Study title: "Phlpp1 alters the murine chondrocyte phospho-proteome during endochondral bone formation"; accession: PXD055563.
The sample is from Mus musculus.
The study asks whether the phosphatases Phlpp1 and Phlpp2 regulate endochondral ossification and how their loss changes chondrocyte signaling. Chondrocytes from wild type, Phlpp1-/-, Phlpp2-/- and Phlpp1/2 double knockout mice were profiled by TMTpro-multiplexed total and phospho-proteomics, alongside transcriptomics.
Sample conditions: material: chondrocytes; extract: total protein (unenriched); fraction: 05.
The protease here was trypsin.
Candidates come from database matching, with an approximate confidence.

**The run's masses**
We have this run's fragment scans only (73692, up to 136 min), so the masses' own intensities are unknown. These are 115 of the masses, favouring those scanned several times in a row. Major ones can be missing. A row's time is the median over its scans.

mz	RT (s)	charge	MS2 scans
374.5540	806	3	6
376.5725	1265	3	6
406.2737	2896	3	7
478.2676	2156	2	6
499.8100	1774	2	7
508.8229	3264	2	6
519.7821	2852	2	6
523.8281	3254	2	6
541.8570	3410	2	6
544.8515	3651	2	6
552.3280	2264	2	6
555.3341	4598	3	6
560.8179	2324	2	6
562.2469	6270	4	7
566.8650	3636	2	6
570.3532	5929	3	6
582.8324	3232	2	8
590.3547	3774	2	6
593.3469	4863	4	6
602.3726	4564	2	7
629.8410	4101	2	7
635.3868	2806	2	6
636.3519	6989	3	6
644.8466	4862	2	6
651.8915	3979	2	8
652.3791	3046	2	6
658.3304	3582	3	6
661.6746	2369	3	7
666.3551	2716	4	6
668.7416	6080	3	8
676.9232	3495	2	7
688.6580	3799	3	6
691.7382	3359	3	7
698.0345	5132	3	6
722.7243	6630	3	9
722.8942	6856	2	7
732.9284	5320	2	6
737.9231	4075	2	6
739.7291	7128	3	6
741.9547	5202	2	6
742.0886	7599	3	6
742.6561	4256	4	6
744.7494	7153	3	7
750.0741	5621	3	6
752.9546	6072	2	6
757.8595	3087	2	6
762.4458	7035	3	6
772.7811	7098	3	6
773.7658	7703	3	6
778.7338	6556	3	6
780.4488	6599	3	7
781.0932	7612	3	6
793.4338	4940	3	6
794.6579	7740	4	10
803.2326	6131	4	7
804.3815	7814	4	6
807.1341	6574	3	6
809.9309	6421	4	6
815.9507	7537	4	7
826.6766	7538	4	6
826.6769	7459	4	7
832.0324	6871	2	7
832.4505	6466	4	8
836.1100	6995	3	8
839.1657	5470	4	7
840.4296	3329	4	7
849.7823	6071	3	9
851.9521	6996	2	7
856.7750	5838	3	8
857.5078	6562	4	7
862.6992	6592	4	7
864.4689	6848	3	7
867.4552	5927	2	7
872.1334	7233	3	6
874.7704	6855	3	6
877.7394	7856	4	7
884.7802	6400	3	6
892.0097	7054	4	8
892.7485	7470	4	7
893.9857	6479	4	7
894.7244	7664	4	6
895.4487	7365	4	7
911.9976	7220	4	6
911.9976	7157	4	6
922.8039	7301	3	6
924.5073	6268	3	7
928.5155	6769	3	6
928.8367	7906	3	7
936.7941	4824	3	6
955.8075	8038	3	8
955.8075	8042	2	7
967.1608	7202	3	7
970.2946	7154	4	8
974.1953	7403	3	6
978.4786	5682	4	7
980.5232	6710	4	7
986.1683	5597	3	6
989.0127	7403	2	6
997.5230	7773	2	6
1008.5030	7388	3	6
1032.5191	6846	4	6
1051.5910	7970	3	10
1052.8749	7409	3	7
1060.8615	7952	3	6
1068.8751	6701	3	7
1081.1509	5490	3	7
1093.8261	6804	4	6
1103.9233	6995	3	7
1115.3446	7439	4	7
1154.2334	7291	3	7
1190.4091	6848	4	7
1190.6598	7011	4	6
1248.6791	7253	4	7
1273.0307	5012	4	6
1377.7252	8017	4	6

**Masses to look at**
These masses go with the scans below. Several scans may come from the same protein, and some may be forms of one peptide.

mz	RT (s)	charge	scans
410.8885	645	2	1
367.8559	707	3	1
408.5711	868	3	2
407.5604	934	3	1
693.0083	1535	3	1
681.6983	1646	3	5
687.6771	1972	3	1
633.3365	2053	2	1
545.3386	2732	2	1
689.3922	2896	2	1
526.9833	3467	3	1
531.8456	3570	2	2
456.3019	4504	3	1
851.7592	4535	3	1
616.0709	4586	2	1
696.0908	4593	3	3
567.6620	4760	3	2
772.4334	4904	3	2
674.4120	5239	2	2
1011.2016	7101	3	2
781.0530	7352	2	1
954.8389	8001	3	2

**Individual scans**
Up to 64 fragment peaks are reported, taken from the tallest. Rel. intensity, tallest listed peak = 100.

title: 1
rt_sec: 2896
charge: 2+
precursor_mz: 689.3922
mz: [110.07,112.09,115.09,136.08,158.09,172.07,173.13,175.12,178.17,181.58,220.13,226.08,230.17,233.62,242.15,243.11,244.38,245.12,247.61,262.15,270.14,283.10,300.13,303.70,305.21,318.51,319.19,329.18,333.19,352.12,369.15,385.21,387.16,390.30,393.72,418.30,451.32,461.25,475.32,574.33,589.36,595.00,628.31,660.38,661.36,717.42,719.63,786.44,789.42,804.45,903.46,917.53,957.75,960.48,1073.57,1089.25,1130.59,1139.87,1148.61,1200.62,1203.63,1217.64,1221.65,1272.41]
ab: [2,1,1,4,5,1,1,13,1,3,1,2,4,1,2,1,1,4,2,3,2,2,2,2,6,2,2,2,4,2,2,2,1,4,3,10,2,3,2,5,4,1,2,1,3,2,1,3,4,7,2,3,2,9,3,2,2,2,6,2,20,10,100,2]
Sequence: [TMTpro]-LGNQSLQASR, very strong
Protein: Ras-related protein Rab-31 (Rab31, Q921E2)
Assigned peaks:
- 112.09: imm. R-NH3
- 158.09: y1-NH3
- 175.12: y1
- 245.12: y2-NH3
- 262.15: y2
- 300.13: GNQ internal
- 305.21: cleaved tag
- 329.18: QSL internal
- 333.19: y3
- 387.16: GNQS internal
- 390.30: a1
- 418.30: b1
- 461.25: y4
- 475.32: b2
- 574.33: y5
- 589.36: b3
- 661.36: y6
- 717.42: b4
- 786.44: b5-H2O
- 789.42: y7
- 804.45: b5
- 903.46: y8
- 917.53: b6
- 960.48: y9

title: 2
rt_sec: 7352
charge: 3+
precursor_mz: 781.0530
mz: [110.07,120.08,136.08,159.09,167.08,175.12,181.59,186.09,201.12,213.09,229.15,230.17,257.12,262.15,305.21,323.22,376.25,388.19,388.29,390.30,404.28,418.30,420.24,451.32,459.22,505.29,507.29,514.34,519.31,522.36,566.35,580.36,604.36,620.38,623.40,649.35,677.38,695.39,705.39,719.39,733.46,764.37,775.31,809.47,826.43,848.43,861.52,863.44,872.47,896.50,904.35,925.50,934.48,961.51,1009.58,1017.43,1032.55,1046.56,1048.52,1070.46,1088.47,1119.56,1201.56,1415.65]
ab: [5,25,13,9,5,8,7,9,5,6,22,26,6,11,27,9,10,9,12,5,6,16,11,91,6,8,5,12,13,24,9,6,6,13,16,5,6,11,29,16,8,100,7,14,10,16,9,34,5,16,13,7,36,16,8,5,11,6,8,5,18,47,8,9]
Sequence: unidentified

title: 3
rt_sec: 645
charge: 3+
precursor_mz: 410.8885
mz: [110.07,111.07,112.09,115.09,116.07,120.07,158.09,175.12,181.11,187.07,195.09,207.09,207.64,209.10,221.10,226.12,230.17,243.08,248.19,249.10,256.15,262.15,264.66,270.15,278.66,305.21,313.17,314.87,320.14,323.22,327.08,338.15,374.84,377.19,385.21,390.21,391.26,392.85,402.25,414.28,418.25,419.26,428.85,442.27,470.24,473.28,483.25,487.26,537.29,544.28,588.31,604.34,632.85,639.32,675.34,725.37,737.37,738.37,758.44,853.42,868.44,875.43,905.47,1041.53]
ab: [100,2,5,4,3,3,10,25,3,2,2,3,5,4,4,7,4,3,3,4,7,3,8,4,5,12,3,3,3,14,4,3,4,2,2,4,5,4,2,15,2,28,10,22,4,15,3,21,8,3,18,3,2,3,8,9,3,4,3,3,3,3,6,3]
Sequence: [TMTpro]-NHSTPQSR, very strong
Protein: Polynucleotide 5'-hydroxyl-kinase NOL9 (Nol9, Q3TZX8)
Assigned peaks:
- 110.07: imm. H
- 112.09: imm. R-NH3
- 158.09: y1-NH3
- 175.12: y1
- 226.12: PQ internal
- 262.15: y2
- 270.15: b2-NH3^2
- 278.66: b2^2
- 305.21: cleaved tag
- 313.17: b3-H2O^2
- 390.21: y3
- 391.26: a1
- 419.26: b1
- 470.24: y4-NH3
- 487.26: y4
- 588.31: y5
- 675.34: y6

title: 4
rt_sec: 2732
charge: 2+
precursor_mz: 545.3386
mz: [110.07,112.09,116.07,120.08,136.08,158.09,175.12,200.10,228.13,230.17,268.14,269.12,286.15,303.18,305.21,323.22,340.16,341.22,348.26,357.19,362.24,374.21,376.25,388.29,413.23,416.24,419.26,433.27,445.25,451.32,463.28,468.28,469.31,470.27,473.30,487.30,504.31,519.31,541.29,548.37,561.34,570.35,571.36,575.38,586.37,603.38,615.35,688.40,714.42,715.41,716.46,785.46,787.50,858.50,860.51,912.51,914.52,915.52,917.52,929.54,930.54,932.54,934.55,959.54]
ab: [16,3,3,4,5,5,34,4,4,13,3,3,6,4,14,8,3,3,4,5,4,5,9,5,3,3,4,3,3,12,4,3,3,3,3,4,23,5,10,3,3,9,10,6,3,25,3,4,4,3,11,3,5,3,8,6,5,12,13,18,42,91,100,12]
Sequence: [TMTpro]-AQVLAQR, very strong
Protein: Dermatan-sulfate epimerase (Dse, Q8BLI4)
Assigned peaks:
- 112.09: imm. R-NH3
- 158.09: y1-NH3
- 175.12: y1
- 286.15: y2-NH3
- 303.18: y2
- 305.21: cleaved tag
- 341.22: QVL internal
- 348.26: a1
- 357.19: y3-NH3
- 374.21: y3
- 376.25: b1
- 470.27: y4-NH3
- 487.30: y4
- 504.31: b2
- 575.38: a3
- 586.37: y5
- 603.38: b3
- 714.42: y6
- 716.46: b4
- 787.50: b5

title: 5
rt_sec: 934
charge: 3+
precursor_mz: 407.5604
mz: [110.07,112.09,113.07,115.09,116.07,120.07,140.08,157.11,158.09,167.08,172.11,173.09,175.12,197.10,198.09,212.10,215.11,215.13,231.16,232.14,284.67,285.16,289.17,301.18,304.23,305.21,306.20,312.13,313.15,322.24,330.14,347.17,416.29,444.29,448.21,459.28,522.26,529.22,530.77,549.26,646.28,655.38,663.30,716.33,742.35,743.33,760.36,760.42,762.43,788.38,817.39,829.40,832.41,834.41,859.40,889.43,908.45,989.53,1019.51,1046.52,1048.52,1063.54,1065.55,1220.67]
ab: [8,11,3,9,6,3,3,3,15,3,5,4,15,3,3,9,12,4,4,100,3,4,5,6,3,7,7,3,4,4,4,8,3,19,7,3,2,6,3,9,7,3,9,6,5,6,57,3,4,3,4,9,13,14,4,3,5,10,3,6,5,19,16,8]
Sequence: [TMTpro]-RPNTTDGR, very strong
Protein: DDB1- and CUL4-associated factor 8 (Dcaf8, Q8N7N5)
Assigned peaks:
- 112.09: imm. R-NH3
- 157.11: y1-H2O
- 158.09: y1-NH3
- 175.12: y1
- 212.10: PN internal
- 215.11: y2-NH3
- 231.16: b1^2
- 232.14: y2
- 305.21: cleaved tag
- 313.15: PNT internal
- 330.14: y3-NH3
- 347.17: y3
- 448.21: y4
- 529.22: PNTTD internal
- 549.26: y5
- 646.28: y6-NH3
- 655.38: b3-NH3
- 663.30: y6
- 742.35: y7-H2O
- 743.33: y7-NH3
- 760.36: y7
- 989.53: b6
- 1220.67: prec

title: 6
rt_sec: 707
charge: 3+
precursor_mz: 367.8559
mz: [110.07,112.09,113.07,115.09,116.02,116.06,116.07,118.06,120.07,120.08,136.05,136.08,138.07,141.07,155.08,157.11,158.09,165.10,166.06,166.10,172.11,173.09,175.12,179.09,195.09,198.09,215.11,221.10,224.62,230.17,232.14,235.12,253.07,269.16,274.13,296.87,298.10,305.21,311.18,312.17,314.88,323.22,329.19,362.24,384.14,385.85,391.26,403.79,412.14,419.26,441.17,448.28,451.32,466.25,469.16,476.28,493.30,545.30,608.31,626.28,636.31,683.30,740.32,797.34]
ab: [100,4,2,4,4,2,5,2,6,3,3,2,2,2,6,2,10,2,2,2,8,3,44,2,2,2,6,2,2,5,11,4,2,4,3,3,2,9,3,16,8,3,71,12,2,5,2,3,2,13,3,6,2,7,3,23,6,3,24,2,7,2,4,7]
Sequence: [TMTpro]-GGGC[Carbamidomethyl]HPGR, very strong
Protein: Armadillo repeat-containing X-linked protein 1 (Armcx1, Q9CX83)
Assigned peaks:
- 110.07: imm. H
- 112.09: imm. R-NH3
- 155.08: PG internal
- 157.11: y1-H2O
- 158.09: y1-NH3
- 165.10: y3^2
- 175.12: y1
- 215.11: y2-NH3
- 232.14: y2
- 235.12: HP internal
- 298.10: C[Carbamidomethyl]H internal
- 305.21: cleaved tag
- 311.18: y3-H2O
- 312.17: y3-NH3
- 329.19: y3
- 362.24: b1
- 391.26: a2
- 412.14: GGC[Carbamidomethyl]H internal
- 419.26: b2
- 448.28: a3
- 466.25: y4
- 476.28: b3
- 608.31: a4
- 626.28: y5
- 636.31: b4
- 683.30: y6
- 740.32: y7

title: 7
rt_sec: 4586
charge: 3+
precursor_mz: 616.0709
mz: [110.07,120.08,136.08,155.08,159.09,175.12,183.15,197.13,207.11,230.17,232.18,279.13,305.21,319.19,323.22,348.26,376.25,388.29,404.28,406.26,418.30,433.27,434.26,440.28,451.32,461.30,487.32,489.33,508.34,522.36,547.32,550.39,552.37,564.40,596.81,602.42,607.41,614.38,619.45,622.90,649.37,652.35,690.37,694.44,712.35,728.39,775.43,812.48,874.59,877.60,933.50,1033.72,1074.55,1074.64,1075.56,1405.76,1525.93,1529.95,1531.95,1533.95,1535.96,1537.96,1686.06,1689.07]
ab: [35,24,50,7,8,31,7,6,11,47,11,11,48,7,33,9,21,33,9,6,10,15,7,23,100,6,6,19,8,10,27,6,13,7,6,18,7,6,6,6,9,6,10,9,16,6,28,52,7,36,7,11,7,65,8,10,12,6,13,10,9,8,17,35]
Sequence: [TMTpro]-ALLK[TMTpro]PYTK[TMTpro], very strong
Protein: Polynucleotide 5'-hydroxyl-kinase NOL9 (Nol9, Q3TZX8)
Assigned peaks:
- 136.08: imm. Y
- 305.21: cleaved tag
- 348.26: a1
- 376.25: b1
- 451.32: y1
- 489.33: b2
- 552.37: y2
- 602.42: b3
- 614.38: y5-NH3^2
- 622.90: y5^2
- 812.48: y4

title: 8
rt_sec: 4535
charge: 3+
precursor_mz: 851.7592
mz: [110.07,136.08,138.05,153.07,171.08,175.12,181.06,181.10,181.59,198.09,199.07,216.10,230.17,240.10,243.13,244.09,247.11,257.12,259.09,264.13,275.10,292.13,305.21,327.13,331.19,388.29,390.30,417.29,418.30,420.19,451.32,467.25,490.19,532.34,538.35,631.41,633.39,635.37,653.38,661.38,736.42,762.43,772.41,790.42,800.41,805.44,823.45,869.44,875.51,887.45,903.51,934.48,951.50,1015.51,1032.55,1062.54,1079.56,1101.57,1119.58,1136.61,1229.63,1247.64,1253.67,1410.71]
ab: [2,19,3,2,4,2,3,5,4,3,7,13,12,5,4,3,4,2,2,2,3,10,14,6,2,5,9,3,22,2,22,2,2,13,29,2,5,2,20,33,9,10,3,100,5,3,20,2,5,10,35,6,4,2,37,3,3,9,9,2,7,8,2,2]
Sequence: [TMTpro]-INEELESQYQQSM[Oxidation]DSK[TMTpro], very strong
Protein: Small acidic protein (Smap, Q9R0P4)
Assigned peaks:
- 136.08: imm. Y
- 198.09: SQ-H2O internal
- 216.10: SQ internal
- 243.13: EL internal
- 244.09: NE internal
- 257.12: QQ internal
- 259.09: EE internal
- 264.13: QY-CO internal
- 292.13: QY internal
- 305.21: cleaved tag
- 390.30: a1
- 418.30: b1
- 420.19: QYQ internal
- 451.32: y1
- 532.34: b2
- 538.35: y2
- 633.39: a3
- 635.37: y3-H2O
- 653.38: y3
- 661.38: b3
- 736.42: y4-CH4SO
- 762.43: a4
- 772.41: b4-H2O
- 790.42: b4
- 800.41: y4
- 823.45: y5-CH4SO
- 869.44: y5-H2O
- 875.51: a5
- 887.45: y5
- 903.51: b5
- 951.50: y6-CH4SO
- 1015.51: y6
- 1032.55: b6
- 1079.56: y7-CH4SO
- 1101.57: b7-H2O
- 1119.58: b7
- 1229.63: b8-H2O
- 1247.64: b8
- 1410.71: b9

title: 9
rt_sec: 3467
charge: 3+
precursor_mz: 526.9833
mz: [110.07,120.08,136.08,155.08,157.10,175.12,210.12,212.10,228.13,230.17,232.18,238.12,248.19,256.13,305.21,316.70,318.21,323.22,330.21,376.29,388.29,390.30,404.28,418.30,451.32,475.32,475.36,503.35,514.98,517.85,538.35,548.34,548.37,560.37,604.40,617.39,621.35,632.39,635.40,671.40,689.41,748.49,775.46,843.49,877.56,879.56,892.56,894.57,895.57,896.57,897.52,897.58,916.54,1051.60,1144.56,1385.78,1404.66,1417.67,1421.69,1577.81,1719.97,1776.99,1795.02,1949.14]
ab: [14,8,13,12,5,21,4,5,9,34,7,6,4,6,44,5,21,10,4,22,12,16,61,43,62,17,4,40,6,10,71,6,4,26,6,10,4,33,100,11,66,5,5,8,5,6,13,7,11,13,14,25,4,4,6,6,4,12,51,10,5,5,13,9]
Sequence: [TMTpro]-VVEGPGTPSK[TMTpro], very strong
Protein: Dermatan-sulfate epimerase (Dse, Q8BLI4)
Assigned peaks:
- 155.08: GP internal
- 212.10: GPG internal
- 238.12: PGT-H2O internal
- 256.13: PGT internal
- 305.21: cleaved tag
- 318.21: y3^2
- 376.29: a1
- 404.28: b1
- 451.32: y1
- 475.36: a2
- 503.35: b2
- 538.35: y2
- 604.40: a3
- 617.39: y3-H2O
- 632.39: b3
- 635.40: y3
- 671.40: b4-H2O
- 689.41: b4
- 775.46: y5-H2O
- 843.49: b6

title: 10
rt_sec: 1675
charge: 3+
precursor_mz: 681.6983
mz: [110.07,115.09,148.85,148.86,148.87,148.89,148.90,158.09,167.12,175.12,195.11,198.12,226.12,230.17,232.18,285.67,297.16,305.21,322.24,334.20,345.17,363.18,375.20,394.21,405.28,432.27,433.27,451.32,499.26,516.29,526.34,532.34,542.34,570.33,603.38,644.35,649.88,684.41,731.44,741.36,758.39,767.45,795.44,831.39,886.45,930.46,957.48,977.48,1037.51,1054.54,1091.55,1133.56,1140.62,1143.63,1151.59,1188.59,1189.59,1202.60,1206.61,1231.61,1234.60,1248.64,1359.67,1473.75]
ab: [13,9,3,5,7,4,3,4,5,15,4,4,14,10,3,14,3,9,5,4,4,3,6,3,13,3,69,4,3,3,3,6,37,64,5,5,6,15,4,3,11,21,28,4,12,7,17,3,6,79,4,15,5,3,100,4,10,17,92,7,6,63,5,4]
Sequence: [TMTpro]-QHPQPPPAQNQNQVR, very strong
Protein: Zyxin (Zyx, Q62523)
Assigned peaks:
- 110.07: imm. H
- 158.09: y1-NH3
- 167.12: PP-CO internal
- 175.12: y1
- 195.11: PP internal
- 198.12: PQ-CO internal
- 226.12: PQ internal
- 285.67: b2^2
- 297.16: PAQ internal
- 305.21: cleaved tag
- 334.20: b3^2
- 363.18: HPQ internal
- 394.21: PPAQ internal
- 405.28: a1
- 433.27: b1
- 499.26: y4-NH3
- 516.29: y4
- 542.34: a2
- 570.33: b2
- 644.35: y5
- 741.36: y6-NH3
- 758.39: y6
- 767.45: a4
- 795.44: b4
- 886.45: y7
- 957.48: y8
- 1037.51: y9-NH3
- 1054.54: y9
- 1151.59: y10
- 1231.61: y11-NH3
- 1248.64: y11
- 1359.67: y12-NH3
- 1473.75: y13

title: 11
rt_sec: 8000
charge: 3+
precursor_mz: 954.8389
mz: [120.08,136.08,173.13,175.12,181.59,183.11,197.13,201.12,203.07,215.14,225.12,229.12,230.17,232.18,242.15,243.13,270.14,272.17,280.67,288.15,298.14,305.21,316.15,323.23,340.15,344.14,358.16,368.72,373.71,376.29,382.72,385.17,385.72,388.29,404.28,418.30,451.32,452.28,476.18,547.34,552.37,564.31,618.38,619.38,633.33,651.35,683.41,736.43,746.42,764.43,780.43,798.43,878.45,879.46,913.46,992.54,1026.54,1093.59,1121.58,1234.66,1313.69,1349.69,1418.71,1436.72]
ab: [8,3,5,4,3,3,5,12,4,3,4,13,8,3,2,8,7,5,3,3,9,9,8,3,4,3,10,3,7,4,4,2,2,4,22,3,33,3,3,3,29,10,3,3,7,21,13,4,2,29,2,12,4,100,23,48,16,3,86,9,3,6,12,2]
Sequence: [TMTpro]-VC[Carbamidomethyl]SIDLEIDSLSSLLDDMTK[TMTpro], very strong
Protein: Zyxin (Zyx, Q62523)
Assigned peaks:
- 173.13: SI-CO internal
- 183.11: SI-H2O internal
- 201.12: SI internal
- 203.07: DS internal
- 215.14: LE-CO internal
- 225.12: LE-H2O internal
- 229.12: ID internal
- 243.13: LE internal
- 270.14: SLS-H2O internal
- 288.15: SLS internal
- 298.14: SID-H2O internal
- 305.21: cleaved tag
- 316.15: SID internal
- 340.15: DLE-H2O internal
- 344.14: LDD internal
- 358.16: DLE internal
- 376.29: a1
- 404.28: b1
- 451.32: y1
- 476.18: C[Carbamidomethyl]SID internal
- 552.37: y2
- 564.31: b2
- 633.33: b3-H2O
- 651.35: b3
- 683.41: y3
- 736.43: a4
- 746.42: b4-H2O
- 764.43: b4
- 780.43: y4-H2O
- 798.43: y4
- 879.46: b5
- 913.46: y5
- 992.54: b6
- 1026.54: y6
- 1093.59: a7
- 1121.58: b7
- 1234.66: b8
- 1313.69: y9
- 1349.69: b9
- 1418.71: b10-H2O
- 1436.72: b10

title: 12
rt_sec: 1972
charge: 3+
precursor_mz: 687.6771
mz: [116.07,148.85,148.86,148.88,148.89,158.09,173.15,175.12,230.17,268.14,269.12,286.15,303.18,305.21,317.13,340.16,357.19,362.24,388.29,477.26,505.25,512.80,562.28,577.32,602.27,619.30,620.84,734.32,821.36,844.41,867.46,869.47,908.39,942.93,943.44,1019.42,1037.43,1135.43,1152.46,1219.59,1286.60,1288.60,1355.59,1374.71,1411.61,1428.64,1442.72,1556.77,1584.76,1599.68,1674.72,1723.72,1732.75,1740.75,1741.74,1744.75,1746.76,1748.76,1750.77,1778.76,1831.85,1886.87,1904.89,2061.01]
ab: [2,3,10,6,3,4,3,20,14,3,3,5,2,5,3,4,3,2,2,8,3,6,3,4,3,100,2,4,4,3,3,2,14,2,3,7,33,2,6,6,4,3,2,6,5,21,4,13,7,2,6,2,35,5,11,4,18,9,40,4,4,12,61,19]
Sequence: [TMTpro]-GDK[TMTpro]DESSDGGMAQR, very strong
Protein: Centrosomal protein of 170 kDa protein B (Cep170b, Q80U49)
Assigned peaks:
- 158.09: y1-NH3
- 175.12: y1
- 286.15: y2-NH3
- 303.18: y2
- 305.21: cleaved tag
- 317.13: GGMA internal
- 357.19: y3-NH3
- 362.24: b1
- 477.26: b2
- 505.25: y4
- 512.80: b4^2
- 562.28: y5
- 577.32: b5^2
- 602.27: y6-NH3
- 619.30: y6
- 620.84: b6^2
- 734.32: y7
- 821.36: y8
- 844.41: b11^2
- 908.39: y9
- 1019.42: y10-H2O
- 1037.43: y10
- 1135.43: y11-NH3
- 1152.46: y11
- 1442.72: b8
- 1556.77: b10
- 1584.76: y12
- 2061.01: prec

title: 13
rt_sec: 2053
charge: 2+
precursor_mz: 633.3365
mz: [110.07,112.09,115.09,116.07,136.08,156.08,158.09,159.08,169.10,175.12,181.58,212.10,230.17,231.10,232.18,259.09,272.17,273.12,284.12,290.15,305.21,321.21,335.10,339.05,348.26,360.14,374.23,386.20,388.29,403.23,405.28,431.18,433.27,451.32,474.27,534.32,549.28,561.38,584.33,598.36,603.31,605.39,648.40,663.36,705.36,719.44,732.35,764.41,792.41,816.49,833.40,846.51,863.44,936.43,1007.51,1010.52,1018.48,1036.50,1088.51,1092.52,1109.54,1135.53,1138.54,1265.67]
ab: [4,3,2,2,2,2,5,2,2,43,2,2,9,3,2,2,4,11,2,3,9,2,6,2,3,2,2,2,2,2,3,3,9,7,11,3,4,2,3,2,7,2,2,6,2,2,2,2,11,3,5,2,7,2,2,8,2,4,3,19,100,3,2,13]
Sequence: [TMTpro]-QTEEAIDR, very strong
Protein: Dermatan-sulfate epimerase (Dse, Q8BLI4)
Assigned peaks:
- 112.09: imm. R-NH3
- 158.09: y1-NH3
- 175.12: y1
- 273.12: y2-NH3
- 290.15: y2
- 305.21: cleaved tag
- 360.14: TEE internal
- 386.20: y3-NH3
- 403.23: y3
- 405.28: a1
- 431.18: TEEA internal
- 433.27: b1
- 474.27: y4
- 534.32: b2
- 603.31: y5
- 663.36: b3
- 732.35: y6
- 764.41: a4
- 792.41: b4
- 833.40: y7
- 863.44: b5
- 1265.67: prec

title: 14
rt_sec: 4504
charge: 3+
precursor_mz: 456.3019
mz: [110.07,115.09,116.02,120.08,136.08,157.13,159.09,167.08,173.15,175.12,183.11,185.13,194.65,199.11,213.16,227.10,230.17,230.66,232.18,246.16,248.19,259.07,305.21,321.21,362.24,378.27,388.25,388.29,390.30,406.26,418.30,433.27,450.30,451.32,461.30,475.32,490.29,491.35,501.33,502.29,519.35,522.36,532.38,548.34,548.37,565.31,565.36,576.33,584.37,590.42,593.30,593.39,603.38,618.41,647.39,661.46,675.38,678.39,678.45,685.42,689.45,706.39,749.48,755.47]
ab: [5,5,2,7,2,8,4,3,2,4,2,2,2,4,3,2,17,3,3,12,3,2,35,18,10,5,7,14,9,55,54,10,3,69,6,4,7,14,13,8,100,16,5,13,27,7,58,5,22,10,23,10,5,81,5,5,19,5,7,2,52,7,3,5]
Sequence: [TMTpro]-TIVAINK[TMTpro], very strong
Protein: Electron transfer flavoprotein subunit alpha, mitochondrial (Etfa, Q99LC5)
Assigned peaks:
- 157.13: AI-CO internal
- 185.13: AI internal
- 213.16: IV internal
- 305.21: cleaved tag
- 378.27: a1
- 406.26: b1
- 450.30: prec-H2O^3
- 451.32: y1
- 491.35: a2
- 501.33: b2-H2O
- 519.35: b2
- 548.34: y2-NH3
- 565.36: y2
- 590.42: a3
- 618.41: b3
- 661.46: a4
- 678.45: y3
- 689.45: b4
- 749.48: y4

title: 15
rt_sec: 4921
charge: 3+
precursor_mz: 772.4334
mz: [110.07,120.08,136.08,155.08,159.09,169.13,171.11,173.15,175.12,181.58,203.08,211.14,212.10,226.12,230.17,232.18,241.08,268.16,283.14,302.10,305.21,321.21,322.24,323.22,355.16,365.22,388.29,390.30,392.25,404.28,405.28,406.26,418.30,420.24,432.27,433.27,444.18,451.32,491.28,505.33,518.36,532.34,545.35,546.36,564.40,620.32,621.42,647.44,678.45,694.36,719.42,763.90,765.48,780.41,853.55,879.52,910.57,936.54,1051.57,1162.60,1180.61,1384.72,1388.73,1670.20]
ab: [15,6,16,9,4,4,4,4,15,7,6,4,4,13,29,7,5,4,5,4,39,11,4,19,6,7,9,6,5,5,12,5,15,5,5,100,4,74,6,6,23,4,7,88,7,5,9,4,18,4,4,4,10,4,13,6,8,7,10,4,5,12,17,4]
Sequence: [TMTpro]-QIPPLGPQEN[Deamidated]GNSGGIK[TMTpro], strong
Protein: Ras-related protein Rab-31 (Rab31, Q921E2)
Assigned peaks:
- 155.08: GP internal
- 171.11: LG internal
- 211.14: IP internal
- 226.12: PQ internal
- 268.16: PLG internal
- 283.14: GPQ internal
- 302.10: EN[Deamidated]G internal
- 305.21: cleaved tag
- 355.16: PQE internal
- 365.22: PPLG internal
- 405.28: a1
- 433.27: b1
- 451.32: y1
- 518.36: a2
- 546.36: b2
- 564.40: y2
- 621.42: y3
- 678.45: y4
- 694.36: y11-H2O^2
- 765.48: y5
- 853.55: b5
- 879.52: y6
- 910.57: b6
- 936.54: y7
- 1051.57: y8
- 1162.60: y9-H2O
- 1180.61: y9

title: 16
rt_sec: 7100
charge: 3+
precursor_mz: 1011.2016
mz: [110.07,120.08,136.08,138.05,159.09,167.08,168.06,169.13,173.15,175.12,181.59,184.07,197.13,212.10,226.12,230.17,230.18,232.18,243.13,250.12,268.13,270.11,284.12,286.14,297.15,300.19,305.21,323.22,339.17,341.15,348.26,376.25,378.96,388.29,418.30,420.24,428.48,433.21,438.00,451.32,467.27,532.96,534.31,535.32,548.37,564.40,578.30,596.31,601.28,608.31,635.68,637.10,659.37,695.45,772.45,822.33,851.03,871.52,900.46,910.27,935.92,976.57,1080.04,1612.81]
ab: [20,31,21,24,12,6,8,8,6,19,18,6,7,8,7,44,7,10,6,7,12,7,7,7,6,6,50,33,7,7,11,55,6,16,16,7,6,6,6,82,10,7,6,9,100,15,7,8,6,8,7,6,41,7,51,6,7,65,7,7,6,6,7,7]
Sequence: [TMTpro]-APGELVPTSFFIGDQN[Deamidated]GEATFPK[TMTpro], moderate; [TMTpro]-APGELVPTSFFIGDQ[Deamidated]NGEATFPK[TMTpro], very weak
Protein: Centrosomal protein of 170 kDa protein B (Cep170b, Q80U49)
Assigned peaks, assuming the first:
- 120.08: imm. F
- 169.13: VP-CO internal
- 197.13: VP internal
- 243.13: EL internal
- 268.13: PTS-H2O internal
- 284.12: PGE internal
- 286.14: PTS internal
- 305.21: cleaved tag
- 348.26: a1
- 376.25: b1
- 433.21: PTSF internal
- 451.32: y1
- 548.37: y2
- 659.37: b4
- 695.45: y3
- 772.45: b5
- 871.52: b6

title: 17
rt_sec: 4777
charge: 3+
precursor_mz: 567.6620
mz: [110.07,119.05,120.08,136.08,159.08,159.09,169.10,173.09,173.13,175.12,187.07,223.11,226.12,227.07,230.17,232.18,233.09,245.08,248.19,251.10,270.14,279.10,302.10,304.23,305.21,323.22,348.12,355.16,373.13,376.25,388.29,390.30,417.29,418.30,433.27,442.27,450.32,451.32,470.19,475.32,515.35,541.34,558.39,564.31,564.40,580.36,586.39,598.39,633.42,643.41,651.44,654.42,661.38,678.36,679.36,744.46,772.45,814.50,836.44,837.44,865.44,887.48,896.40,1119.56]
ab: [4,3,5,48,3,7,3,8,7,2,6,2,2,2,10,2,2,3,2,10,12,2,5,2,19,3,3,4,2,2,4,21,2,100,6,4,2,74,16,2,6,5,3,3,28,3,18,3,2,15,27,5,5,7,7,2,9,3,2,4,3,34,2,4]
Sequence: [TMTpro]-IPAGEDYSLK[TMTpro], very strong
Protein: Protein SGT1 homolog (Sugt1, Q9CX34)
Assigned peaks:
- 136.08: imm. Y
- 159.08: GE-CO internal
- 169.10: PA internal
- 187.07: GE internal
- 223.11: YS-CO internal
- 226.12: PAG internal
- 227.07: ED-H2O internal
- 233.09: YS-H2O internal
- 245.08: ED internal
- 251.10: YS internal
- 279.10: DY internal
- 302.10: GED internal
- 305.21: cleaved tag
- 355.16: PAGE internal
- 373.13: AGED internal
- 390.30: a1
- 418.30: b1
- 451.32: y1
- 470.19: PAGED internal
- 515.35: b2
- 558.39: a3
- 564.40: y2
- 586.39: b3
- 633.42: y3-H2O
- 643.41: b4
- 651.44: y3
- 744.46: a5
- 772.45: b5
- 814.50: y4
- 887.48: b6
- 1119.56: b8-H2O

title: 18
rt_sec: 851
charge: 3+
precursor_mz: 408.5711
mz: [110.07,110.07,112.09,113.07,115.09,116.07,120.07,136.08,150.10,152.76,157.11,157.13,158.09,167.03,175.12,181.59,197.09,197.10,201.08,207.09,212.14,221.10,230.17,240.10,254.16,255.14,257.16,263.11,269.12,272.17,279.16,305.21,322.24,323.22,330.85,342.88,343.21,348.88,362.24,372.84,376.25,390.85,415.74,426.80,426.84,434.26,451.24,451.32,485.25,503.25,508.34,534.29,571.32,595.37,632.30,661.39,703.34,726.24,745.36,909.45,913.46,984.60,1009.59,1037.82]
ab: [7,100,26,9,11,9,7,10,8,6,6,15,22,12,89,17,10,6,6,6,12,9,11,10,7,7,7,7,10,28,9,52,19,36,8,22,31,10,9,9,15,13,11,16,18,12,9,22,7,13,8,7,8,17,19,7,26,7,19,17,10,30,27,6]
Sequence: no confident match

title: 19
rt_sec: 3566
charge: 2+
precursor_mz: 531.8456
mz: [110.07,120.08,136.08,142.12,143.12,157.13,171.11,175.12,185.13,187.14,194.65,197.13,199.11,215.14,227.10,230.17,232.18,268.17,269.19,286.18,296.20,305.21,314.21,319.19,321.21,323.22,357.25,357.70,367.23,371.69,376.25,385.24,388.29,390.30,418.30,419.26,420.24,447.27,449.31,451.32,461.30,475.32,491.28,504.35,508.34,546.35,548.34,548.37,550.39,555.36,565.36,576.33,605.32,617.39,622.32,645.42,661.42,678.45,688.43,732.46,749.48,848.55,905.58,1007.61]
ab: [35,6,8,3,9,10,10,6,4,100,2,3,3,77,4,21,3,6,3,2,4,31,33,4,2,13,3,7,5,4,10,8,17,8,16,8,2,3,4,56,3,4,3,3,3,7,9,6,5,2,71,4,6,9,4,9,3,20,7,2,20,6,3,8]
Against scan 14, this peptide measures about 304.21 Da lighter. Recurring here: scan 14's y1, y2, y3 and y4. Moved by the same mass: that scan's b2 to 215.14, b3 to 314.21, b4 to 385.24.
Sequence: TIVAINK[TMTpro], very strong
Protein: Electron transfer flavoprotein subunit alpha, mitochondrial (Etfa, Q99LC5)
Assigned peaks:
- 143.12: VA-CO internal
- 157.13: AI-CO internal
- 171.11: VA internal
- 185.13: AI internal
- 187.14: a2
- 197.13: b2-H2O
- 215.14: b2
- 296.20: b3-H2O
- 305.21: cleaved tag
- 314.21: b3
- 357.25: a4
- 367.23: b4-H2O
- 385.24: b4
- 451.32: y1
- 548.34: y2-NH3
- 565.36: y2
- 661.42: y3-NH3
- 678.45: y3
- 732.46: y4-NH3
- 749.48: y4
- 848.55: y5

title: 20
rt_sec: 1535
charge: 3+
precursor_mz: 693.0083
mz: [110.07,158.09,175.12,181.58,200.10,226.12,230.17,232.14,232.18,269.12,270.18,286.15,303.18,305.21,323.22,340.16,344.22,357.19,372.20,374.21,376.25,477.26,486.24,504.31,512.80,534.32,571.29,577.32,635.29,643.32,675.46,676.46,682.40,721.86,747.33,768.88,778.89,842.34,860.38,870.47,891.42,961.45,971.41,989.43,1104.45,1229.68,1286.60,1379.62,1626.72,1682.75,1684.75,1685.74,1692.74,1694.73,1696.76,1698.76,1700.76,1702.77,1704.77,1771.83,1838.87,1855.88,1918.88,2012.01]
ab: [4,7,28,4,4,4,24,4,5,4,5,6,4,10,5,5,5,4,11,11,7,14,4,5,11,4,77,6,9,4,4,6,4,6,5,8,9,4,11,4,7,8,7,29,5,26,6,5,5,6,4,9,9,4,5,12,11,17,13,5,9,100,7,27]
Compared with scan 12, the neutral mass is about 15.99 Da heavier. The peaks in common include scan 12's b2, b4^2, b5^2, y1 and y2. Shifted by that mass: that scan's y6 to 635.29.
Sequence: [TMTpro]-GDK[TMTpro]DESSDGGM[Oxidation]AQR, very strong
Protein: Centrosomal protein of 170 kDa protein B (Cep170b, Q80U49)
Assigned peaks:
- 158.09: y1-NH3
- 175.12: y1
- 286.15: y2-NH3
- 303.18: y2
- 305.21: cleaved tag
- 357.19: y3-NH3
- 374.21: y3
- 477.26: b2
- 512.80: b4^2
- 571.29: y6-CH4SO
- 577.32: b5^2
- 635.29: y6
- 721.86: b8^2
- 778.89: b10^2
- 860.38: y9-CH4SO
- 989.43: y10-CH4SO
- 1104.45: y11-CH4SO
- 1698.76: y13-NH3

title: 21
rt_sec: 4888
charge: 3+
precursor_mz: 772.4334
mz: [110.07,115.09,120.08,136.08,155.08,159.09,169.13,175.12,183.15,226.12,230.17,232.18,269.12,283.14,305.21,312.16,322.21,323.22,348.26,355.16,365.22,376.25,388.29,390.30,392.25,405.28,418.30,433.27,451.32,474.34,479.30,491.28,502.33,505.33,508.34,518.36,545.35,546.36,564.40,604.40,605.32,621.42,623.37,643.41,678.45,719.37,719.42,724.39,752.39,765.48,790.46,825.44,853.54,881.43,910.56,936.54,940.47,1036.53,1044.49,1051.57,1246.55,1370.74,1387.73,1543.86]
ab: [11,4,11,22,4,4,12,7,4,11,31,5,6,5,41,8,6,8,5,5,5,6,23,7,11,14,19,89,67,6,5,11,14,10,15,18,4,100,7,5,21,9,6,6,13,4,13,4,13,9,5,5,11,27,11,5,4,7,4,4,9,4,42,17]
Same precursor as scan 15. Shared peaks include scan 15's b6, y1, y2, y3, y4, y5, y7 and y8.
Sequence: [TMTpro]-QIPPLGPQEN[Deamidated]GNSGGIK[TMTpro], strong
Protein: Ras-related protein Rab-31 (Rab31, Q921E2)
Assigned peaks:
- 155.08: GP internal
- 226.12: PQ internal
- 283.14: GPQ internal
- 305.21: cleaved tag
- 355.16: PQE internal
- 365.22: PPLG internal
- 405.28: a1
- 433.27: b1
- 451.32: y1
- 518.36: a2
- 546.36: b2
- 564.40: y2
- 604.40: y3-NH3
- 621.42: y3
- 643.41: b3
- 678.45: y4
- 765.48: y5
- 853.54: b5
- 910.56: b6
- 936.54: y7
- 1051.57: y8

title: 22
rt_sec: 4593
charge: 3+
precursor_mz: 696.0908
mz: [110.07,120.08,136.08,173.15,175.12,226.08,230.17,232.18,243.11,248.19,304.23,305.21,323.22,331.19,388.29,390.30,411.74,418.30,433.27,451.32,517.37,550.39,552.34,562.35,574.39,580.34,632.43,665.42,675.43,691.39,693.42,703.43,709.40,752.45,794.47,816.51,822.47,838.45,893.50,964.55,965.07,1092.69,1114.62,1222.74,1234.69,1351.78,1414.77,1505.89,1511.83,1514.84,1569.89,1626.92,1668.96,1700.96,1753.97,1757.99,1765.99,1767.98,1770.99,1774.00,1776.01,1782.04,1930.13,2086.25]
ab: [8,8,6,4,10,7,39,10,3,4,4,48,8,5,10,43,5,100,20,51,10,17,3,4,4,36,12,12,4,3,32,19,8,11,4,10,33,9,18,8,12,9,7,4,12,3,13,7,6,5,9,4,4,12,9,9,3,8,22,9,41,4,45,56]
Sequence: [TMTpro]-LVGEIK[TMTpro]EEEK[TMTpro], very strong
Protein: Protein SGT1 homolog (Sugt1, Q9CX34)
Assigned peaks:
- 305.21: cleaved tag
- 390.30: a1
- 418.30: b1
- 451.32: y1
- 517.37: b2
- 562.35: y2-H2O
- 574.39: b3
- 675.43: a4
- 691.39: y3-H2O
- 703.43: b4
- 709.40: y3
- 816.51: b5
- 838.45: y4
- 1569.89: y8
- 1668.96: y9
- 2086.25: prec

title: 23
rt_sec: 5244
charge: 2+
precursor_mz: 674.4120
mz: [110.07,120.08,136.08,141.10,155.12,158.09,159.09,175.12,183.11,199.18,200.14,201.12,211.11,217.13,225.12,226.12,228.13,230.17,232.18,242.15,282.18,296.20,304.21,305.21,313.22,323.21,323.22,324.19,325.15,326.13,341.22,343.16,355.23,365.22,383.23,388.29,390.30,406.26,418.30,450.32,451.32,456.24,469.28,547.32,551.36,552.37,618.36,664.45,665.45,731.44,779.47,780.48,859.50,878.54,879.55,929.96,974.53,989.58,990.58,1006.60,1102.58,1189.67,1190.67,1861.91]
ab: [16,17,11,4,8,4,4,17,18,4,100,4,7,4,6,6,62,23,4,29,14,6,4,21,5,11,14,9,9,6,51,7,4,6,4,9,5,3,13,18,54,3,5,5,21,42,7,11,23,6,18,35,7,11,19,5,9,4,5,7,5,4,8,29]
Sequence: NLLQVDLTK[TMTpro], very strong
Protein: cAMP-dependent protein kinase catalytic subunit beta (Prkacb, P68181) (or a close relative)
Assigned peaks:
- 200.14: a2
- 211.11: b2-NH3
- 228.13: b2
- 242.15: LQ internal
- 305.21: cleaved tag
- 313.22: a3
- 323.21: b3-H2O
- 324.19: b3-NH3
- 341.22: b3
- 343.16: QVD internal
- 355.23: LLQ internal
- 451.32: y1
- 456.24: LQVD internal
- 469.28: b4
- 552.37: y2
- 665.45: y3
- 780.48: y4
- 879.55: y5
- 990.58: y6-NH3

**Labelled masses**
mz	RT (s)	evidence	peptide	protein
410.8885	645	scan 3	[TMTpro]-NHSTPQSR	Nol9
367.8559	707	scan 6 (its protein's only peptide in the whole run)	[TMTpro]-GGGC[Carbamidomethyl]HPGR	Armcx1 (rests on one peptide)
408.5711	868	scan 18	unlabelled	-
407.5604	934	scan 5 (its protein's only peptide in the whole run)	[TMTpro]-RPNTTDGR	Dcaf8 (rests on one peptide)
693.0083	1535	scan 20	[TMTpro]-GDK[TMTpro]DESSDGGM[Oxidation]AQR	Cep170b
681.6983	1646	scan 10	[TMTpro]-QHPQPPPAQNQNQVR	Zyx
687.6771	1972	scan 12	[TMTpro]-GDK[TMTpro]DESSDGGMAQR	Cep170b
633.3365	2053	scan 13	[TMTpro]-QTEEAIDR	Dse
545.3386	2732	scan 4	[TMTpro]-AQVLAQR	Dse
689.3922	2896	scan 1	[TMTpro]-LGNQSLQASR	Rab31
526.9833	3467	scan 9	[TMTpro]-VVEGPGTPSK[TMTpro]	Dse
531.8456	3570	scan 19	TIVAINK[TMTpro]	Etfa
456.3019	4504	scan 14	[TMTpro]-TIVAINK[TMTpro]	Etfa
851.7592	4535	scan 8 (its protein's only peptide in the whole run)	[TMTpro]-INEELESQYQQSM[Oxidation]DSK[TMTpro]	Smap (rests on one peptide)
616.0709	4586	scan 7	[TMTpro]-ALLK[TMTpro]PYTK[TMTpro]	Nol9
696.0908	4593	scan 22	[TMTpro]-LVGEIK[TMTpro]EEEK[TMTpro]	Sugt1
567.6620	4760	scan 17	[TMTpro]-IPAGEDYSLK[TMTpro]	Sugt1
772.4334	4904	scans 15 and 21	[TMTpro]-QIPPLGPQEN[Deamidated]GNSGGIK[TMTpro]	Rab31
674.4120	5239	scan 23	NLLQVDLTK[TMTpro]	Prkacb (or a close relative)
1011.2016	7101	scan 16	[TMTpro]-APGELVPTSFFIGDQN[Deamidated]GEATFPK[TMTpro] (uncertain)	Cep170b
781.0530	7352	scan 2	unlabelled	-
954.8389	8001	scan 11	[TMTpro]-VC[Carbamidomethyl]SIDLEIDSLSSLLDDMTK[TMTpro]	Zyx

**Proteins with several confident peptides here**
- Scans 1, 15 and 21: 2 peptides of Ras-related protein Rab-31 (Rab31, Q921E2). These scans cover residues 166-192 of its 195 residues.
- Scans 3 and 7: 2 peptides of Polynucleotide 5'-hydroxyl-kinase NOL9 (Nol9, Q3TZX8). These scans cover residues 112-119 and 216-223 of its 714 residues.
- Scans 4, 9 and 13: 3 peptides of Dermatan-sulfate epimerase (Dse, Q8BLI4). These scans cover residues 351-360, 785-792 and 841-847 of its 958 residues.
- Scans 10 and 11: 2 peptides of Zyxin (Zyx, Q62523). These scans cover residues 142-161 and 321-335 of its 564 residues.
- Scans 12, 16 and 20: 2 peptides of Centrosomal protein of 170 kDa protein B (Cep170b, Q80U49). These scans cover residues 612-625 and 778-800 of its 1574 residues.
- Scans 17 and 22: 2 peptides of Protein SGT1 homolog (Sugt1, Q9CX34). These scans cover residues 183-192 and 261-270 of its 336 residues.